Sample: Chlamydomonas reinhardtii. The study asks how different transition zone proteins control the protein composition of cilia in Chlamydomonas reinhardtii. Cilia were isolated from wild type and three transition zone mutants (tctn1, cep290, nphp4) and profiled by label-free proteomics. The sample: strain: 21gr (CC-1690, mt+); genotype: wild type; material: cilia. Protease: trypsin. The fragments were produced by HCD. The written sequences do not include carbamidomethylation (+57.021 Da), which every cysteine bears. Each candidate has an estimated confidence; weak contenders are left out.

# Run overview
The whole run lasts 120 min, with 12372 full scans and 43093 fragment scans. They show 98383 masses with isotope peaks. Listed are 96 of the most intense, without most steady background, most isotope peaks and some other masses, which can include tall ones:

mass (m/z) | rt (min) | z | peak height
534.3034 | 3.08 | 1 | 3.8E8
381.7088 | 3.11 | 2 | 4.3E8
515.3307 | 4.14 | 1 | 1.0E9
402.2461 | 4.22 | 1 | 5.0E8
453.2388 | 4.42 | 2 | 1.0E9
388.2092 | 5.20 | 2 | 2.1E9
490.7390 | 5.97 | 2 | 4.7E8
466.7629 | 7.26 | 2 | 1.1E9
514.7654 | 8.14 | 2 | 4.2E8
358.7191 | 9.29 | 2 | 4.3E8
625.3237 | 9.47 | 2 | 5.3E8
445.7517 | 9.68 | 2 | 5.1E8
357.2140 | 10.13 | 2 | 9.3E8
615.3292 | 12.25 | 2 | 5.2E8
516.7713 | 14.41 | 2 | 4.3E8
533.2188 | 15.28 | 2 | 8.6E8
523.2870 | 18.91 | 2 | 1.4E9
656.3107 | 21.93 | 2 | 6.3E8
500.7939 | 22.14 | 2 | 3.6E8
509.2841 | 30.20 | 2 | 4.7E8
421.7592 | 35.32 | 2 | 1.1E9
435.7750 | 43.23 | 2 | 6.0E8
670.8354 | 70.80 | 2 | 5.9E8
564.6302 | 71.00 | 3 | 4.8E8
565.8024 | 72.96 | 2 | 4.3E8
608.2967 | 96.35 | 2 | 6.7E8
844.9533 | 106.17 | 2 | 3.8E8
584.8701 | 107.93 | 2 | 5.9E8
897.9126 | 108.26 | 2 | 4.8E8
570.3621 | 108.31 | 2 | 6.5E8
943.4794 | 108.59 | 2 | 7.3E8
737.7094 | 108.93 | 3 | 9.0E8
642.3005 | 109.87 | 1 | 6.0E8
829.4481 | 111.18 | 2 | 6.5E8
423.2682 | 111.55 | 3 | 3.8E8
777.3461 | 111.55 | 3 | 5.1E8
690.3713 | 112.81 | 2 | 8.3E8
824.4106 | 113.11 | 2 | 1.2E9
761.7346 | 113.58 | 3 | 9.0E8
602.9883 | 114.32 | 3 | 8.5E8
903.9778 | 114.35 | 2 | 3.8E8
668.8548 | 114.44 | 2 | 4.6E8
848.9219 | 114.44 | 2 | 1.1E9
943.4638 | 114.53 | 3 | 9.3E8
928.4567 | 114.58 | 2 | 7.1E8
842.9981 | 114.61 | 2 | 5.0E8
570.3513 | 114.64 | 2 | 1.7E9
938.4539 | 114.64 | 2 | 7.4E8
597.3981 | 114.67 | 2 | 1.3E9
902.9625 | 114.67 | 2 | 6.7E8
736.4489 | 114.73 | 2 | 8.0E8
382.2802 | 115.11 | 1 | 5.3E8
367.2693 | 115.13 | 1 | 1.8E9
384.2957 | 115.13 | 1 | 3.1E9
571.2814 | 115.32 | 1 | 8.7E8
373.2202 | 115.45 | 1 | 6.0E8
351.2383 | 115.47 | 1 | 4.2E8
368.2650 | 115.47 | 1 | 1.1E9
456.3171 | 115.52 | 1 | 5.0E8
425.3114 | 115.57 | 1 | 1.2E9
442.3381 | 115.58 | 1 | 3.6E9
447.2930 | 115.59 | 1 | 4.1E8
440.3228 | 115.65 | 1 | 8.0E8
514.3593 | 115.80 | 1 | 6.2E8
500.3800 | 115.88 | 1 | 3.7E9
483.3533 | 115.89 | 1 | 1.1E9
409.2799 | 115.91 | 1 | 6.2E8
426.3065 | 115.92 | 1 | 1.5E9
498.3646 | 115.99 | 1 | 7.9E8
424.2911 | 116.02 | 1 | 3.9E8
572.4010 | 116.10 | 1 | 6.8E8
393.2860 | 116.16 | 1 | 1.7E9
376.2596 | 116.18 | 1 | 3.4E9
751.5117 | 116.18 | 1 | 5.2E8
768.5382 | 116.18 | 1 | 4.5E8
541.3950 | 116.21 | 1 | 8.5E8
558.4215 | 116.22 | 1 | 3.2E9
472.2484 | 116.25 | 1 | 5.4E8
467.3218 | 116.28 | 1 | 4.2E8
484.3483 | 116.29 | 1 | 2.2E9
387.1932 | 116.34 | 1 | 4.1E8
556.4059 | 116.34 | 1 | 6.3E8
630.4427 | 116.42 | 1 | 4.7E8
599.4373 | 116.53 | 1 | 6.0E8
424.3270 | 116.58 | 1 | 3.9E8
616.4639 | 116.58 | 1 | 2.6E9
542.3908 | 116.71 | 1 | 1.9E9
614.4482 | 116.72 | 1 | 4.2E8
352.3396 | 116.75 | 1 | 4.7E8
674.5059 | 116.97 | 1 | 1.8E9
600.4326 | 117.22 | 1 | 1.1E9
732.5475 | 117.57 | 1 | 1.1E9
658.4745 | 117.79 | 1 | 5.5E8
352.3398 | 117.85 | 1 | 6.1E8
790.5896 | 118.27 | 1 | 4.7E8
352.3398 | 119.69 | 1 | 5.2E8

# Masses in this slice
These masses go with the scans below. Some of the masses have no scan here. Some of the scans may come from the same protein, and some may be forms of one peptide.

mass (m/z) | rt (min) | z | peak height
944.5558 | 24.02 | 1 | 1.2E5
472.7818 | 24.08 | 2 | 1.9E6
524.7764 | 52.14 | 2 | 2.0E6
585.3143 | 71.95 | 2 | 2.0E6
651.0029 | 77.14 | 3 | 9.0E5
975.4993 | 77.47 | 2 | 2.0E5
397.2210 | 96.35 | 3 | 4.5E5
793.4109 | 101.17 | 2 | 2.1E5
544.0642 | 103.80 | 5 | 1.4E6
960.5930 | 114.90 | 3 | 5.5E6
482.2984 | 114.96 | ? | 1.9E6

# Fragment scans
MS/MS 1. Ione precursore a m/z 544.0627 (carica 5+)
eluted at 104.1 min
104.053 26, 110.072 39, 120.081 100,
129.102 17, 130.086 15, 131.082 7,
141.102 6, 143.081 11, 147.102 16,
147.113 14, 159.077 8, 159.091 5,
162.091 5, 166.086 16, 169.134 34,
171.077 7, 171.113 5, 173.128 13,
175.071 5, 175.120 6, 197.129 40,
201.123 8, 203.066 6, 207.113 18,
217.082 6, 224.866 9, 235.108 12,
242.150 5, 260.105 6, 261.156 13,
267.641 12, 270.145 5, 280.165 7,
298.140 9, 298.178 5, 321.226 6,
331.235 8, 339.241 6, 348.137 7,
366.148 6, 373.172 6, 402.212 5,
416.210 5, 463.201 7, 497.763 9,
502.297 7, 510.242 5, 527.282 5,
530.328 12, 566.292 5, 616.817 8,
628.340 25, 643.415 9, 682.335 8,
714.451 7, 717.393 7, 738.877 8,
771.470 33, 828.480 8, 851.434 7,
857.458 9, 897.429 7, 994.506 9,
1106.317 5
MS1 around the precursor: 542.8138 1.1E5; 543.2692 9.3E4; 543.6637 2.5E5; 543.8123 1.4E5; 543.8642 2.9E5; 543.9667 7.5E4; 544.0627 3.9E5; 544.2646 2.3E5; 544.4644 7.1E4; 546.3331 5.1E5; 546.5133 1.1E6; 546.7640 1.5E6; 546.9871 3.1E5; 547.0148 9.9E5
Assignment: none found

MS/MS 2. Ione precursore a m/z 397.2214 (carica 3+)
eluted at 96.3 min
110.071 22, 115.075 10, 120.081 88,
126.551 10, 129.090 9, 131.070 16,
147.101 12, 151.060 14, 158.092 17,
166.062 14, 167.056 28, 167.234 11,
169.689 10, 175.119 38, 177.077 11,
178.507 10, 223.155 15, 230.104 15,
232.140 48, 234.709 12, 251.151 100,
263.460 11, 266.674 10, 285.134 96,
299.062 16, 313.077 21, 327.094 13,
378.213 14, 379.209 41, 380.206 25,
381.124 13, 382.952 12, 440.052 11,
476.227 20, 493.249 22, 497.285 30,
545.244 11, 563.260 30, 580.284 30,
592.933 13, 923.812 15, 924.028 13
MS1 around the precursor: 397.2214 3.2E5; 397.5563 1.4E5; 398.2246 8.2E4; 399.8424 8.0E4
Assignment: FHIVLSNFGR [99%]
Protein: Calpain catalytic domain-containing protein (CHLRE_10g448850v5, A0A2K3DB06)
Ions assigned:
175.119 → y1
232.140 → y2
379.209 → y3
493.249 → y4
580.284 → y5
285.134 → b2
497.285 → b4
158.092 → y1-NH3
476.227 → y4-NH3
563.260 → y5-NH3
380.206 → b3-H2O
223.155 → internal-HI-CO
251.151 → internal-HI
110.071 → immonium H
120.081 → immonium F

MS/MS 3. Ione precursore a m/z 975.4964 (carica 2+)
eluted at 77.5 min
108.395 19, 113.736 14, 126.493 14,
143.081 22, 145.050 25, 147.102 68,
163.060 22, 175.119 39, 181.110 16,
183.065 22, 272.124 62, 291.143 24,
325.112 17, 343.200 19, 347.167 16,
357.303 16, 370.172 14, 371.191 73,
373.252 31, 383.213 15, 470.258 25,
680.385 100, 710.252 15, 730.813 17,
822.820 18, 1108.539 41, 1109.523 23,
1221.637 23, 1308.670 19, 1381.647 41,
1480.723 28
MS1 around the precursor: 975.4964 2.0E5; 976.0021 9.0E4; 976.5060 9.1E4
Assignment: AAEVVVCLGQQDPTVAHR [99%]
Protein: Calpain catalytic domain-containing protein (CHLRE_10g448850v5, A0A2K3DB06)
Ions assigned:
175.119 → y1
383.213 → y3
680.385 → y6
1108.539 → y10
1221.637 → y11
1381.647 → y12
1480.723 → y13
143.081 → b2
272.124 → b3
371.191 → b4
470.258 → b5

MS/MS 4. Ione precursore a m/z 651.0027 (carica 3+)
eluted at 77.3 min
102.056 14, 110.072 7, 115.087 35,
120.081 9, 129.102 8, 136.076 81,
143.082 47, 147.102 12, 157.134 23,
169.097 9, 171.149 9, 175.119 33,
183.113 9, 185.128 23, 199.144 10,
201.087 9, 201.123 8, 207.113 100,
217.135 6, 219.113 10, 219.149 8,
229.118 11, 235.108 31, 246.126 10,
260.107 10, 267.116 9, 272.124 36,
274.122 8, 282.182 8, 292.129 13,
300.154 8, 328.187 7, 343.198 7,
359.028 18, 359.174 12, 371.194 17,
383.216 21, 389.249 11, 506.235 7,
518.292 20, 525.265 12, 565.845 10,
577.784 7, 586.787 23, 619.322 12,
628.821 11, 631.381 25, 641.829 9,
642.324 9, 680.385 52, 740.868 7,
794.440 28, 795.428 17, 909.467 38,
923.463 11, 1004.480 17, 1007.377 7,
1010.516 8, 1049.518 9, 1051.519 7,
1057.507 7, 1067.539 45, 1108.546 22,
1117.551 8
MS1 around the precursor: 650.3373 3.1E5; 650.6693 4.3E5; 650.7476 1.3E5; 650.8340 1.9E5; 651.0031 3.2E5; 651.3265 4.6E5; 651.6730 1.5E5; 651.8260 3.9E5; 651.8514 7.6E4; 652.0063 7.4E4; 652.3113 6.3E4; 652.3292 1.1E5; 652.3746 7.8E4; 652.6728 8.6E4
Assignment: AAEVVVCLGQQDPTVAHR via the M+1 peak [99%]
Protein: Calpain catalytic domain-containing protein (CHLRE_10g448850v5, A0A2K3DB06)
Ions assigned:
175.119 → y1
383.216 → y3
680.385 → y6
923.463 → y8
1051.519 → y9
1108.546 → y10
740.868 → y13 2+
143.082 → b2
272.124 → b3
371.194 → b4
115.087 → a2
343.198 → a4
300.154 → internal-AEV
328.187 → internal-EVV
359.174 → internal-VVC
102.056 → immonium E
110.072 → immonium H

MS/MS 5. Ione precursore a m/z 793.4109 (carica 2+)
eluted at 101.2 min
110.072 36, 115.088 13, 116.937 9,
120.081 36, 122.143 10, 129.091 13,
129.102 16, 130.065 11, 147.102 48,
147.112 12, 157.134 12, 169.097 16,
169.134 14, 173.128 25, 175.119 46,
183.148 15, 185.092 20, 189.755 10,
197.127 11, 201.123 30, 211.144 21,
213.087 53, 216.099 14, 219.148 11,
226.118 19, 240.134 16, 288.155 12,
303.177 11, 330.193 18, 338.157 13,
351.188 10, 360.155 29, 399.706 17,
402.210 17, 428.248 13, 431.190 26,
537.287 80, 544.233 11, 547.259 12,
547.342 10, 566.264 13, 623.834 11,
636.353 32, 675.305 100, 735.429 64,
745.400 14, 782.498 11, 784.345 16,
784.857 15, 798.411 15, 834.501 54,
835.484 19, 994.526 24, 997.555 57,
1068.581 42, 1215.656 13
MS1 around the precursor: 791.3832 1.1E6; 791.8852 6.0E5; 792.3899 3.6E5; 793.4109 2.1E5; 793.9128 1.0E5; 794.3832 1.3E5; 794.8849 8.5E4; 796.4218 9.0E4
Assignment: ASPDFAYVVVPHAGR [99%]
Protein: Calpain catalytic domain-containing protein (CHLRE_10g448850v5, A0A2K3DB06)
Ions assigned:
175.119 → y1
303.177 → y3
537.287 → y5
636.353 → y6
735.429 → y7
834.501 → y8
997.555 → y9
1068.581 → y10
1215.656 → y11
360.155 → internal-PDF
431.190 → internal-PDFA
110.072 → immonium H
120.081 → immonium F

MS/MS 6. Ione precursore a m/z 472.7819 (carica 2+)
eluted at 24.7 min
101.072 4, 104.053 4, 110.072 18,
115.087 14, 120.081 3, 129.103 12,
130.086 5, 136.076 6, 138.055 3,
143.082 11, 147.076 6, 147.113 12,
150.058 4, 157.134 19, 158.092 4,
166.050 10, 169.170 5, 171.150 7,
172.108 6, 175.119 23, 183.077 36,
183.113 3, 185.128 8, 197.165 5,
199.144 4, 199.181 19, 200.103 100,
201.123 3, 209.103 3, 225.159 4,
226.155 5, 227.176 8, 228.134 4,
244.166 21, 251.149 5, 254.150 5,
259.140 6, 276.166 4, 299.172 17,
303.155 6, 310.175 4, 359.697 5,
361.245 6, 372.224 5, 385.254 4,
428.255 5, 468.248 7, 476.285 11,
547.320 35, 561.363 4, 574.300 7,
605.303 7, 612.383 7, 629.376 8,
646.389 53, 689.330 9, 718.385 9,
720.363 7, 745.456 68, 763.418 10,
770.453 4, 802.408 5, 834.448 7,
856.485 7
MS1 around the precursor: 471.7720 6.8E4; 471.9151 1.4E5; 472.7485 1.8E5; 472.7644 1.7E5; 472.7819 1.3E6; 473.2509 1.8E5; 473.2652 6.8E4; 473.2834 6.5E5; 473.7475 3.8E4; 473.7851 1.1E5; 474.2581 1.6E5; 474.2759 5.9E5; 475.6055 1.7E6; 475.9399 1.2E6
Assignment: AQVVASLTR [99%]
Protein: Calpain catalytic domain-containing protein (CHLRE_10g448850v5, A0A2K3DB06)
Ions assigned:
175.119 → y1
276.166 → y2
476.285 → y4
547.320 → y5
646.389 → y6
745.456 → y7
200.103 → b2
299.172 → b3
158.092 → y1-NH3
259.140 → y2-NH3
372.224 → y3-NH3
856.485 → y8-NH3
428.255 → y8-H2O 2+
183.077 → b2-NH3
172.108 → a2
171.150 → internal-VV-CO
183.113 → internal-SL-H2O
199.144 → internal-VV
201.123 → internal-SL
228.134 → internal-QV
101.072 → immonium Q

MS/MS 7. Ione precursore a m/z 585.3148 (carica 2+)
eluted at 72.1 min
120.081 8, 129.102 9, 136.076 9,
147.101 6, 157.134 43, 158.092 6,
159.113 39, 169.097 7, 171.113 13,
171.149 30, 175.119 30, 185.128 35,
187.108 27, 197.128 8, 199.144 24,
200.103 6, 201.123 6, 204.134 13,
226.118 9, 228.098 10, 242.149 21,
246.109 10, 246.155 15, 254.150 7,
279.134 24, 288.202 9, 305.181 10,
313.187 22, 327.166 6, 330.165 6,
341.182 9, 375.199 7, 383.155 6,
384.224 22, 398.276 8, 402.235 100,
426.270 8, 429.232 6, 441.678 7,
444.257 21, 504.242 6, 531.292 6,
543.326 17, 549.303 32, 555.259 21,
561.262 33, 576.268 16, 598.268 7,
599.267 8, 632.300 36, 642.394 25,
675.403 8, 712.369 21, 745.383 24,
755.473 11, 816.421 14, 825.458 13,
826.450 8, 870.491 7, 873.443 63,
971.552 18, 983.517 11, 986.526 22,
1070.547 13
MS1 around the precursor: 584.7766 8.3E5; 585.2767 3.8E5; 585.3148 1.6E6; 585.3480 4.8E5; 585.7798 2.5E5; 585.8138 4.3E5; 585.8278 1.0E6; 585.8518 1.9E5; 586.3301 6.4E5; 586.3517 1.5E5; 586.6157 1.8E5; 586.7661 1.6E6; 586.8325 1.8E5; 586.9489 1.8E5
Assignment: VSGTLYFPTGK [99%]
Protein: Calpain catalytic domain-containing protein (CHLRE_10g448850v5, A0A2K3DB06)
Ions assigned:
204.134 → y2
305.181 → y3
402.235 → y4
549.303 → y5
712.369 → y6
825.458 → y7
983.517 → y9
1070.547 → y10
187.108 → b2
129.102 → y1-H2O
384.224 → y4-H2O
531.292 → y5-H2O
169.097 → b2-H2O
226.118 → b3-H2O
327.166 → b4-H2O
159.113 → a2
228.098 → internal-SGT-H2O
246.109 → internal-SGT
120.081 → immonium F
136.076 → immonium Y
Probably mixed in: VVTDIVVPATR, charge 2, m/z 585.35; its peaks: y1 175.119, b2 199.144, y4 444.257, y5 543.326, y6 642.394, y7 755.473, y9 971.552

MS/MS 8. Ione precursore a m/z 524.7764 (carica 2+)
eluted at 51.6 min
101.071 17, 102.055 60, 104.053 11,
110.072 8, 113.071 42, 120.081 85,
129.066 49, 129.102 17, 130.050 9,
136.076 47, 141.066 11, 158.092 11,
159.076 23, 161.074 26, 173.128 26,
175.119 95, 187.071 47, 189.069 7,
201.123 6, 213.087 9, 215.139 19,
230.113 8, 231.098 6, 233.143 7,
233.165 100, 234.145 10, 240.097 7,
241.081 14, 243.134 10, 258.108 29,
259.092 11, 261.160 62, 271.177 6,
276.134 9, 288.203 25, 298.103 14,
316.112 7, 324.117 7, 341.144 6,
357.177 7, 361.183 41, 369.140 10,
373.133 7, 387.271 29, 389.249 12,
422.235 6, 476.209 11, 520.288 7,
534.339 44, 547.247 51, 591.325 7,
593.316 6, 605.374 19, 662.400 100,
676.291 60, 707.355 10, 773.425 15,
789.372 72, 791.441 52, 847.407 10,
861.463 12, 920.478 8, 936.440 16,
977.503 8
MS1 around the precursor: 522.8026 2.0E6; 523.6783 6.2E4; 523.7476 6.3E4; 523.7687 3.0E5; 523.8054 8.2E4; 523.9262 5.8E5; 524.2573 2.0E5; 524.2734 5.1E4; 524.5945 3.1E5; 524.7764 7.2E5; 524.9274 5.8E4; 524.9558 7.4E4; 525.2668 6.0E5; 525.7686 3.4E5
Assignment: AGEEGAFVLR [99%]
Protein: Calpain catalytic domain-containing protein (CHLRE_10g448850v5, A0A2K3DB06)
Ions assigned:
175.119 → y1
288.203 → y2
387.271 → y3
534.339 → y4
605.374 → y5
662.400 → y6
791.441 → y7
920.478 → y8
977.503 → y9
129.066 → b2
258.108 → b3
158.092 → y1-NH3
271.177 → y2-NH3
773.425 → y7-H2O
240.097 → b3-H2O
369.140 → b4-H2O
101.071 → a2
230.113 → a3
276.134 → internal-GAF
298.103 → internal-GEE-H2O
316.112 → internal-GEE
373.133 → internal-GEEG
102.055 → immonium E
120.081 → immonium F

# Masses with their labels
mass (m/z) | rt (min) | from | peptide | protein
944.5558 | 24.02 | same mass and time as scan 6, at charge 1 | AQVVASLTR | Calpain catalytic domain-containing protein (A0A2K3DB06)
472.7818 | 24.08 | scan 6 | AQVVASLTR | Calpain catalytic domain-containing protein (A0A2K3DB06)
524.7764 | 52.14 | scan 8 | AGEEGAFVLR | Calpain catalytic domain-containing protein (A0A2K3DB06)
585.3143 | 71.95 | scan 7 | VSGTLYFPTGK | Calpain catalytic domain-containing protein (A0A2K3DB06)
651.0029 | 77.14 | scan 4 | AAEVVVCLGQQDPTVAHR via the M+1 peak | Calpain catalytic domain-containing protein (A0A2K3DB06)
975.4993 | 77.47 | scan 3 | AAEVVVCLGQQDPTVAHR | Calpain catalytic domain-containing protein (A0A2K3DB06)
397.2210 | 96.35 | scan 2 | FHIVLSNFGR | Calpain catalytic domain-containing protein (A0A2K3DB06)
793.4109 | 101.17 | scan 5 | ASPDFAYVVVPHAGR | Calpain catalytic domain-containing protein (A0A2K3DB06)
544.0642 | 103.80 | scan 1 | unlabelled | -
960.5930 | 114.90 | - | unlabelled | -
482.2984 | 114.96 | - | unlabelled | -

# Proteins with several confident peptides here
- Scans 2, 3, 4, 5, 6, 7 and 8: 6 peptides of Calpain catalytic domain-containing protein (CHLRE_10g448850v5, A0A2K3DB06). These scans cover residues 116-126, 496-513, 566-590, 642-650 and 783-792 of its 891 residues.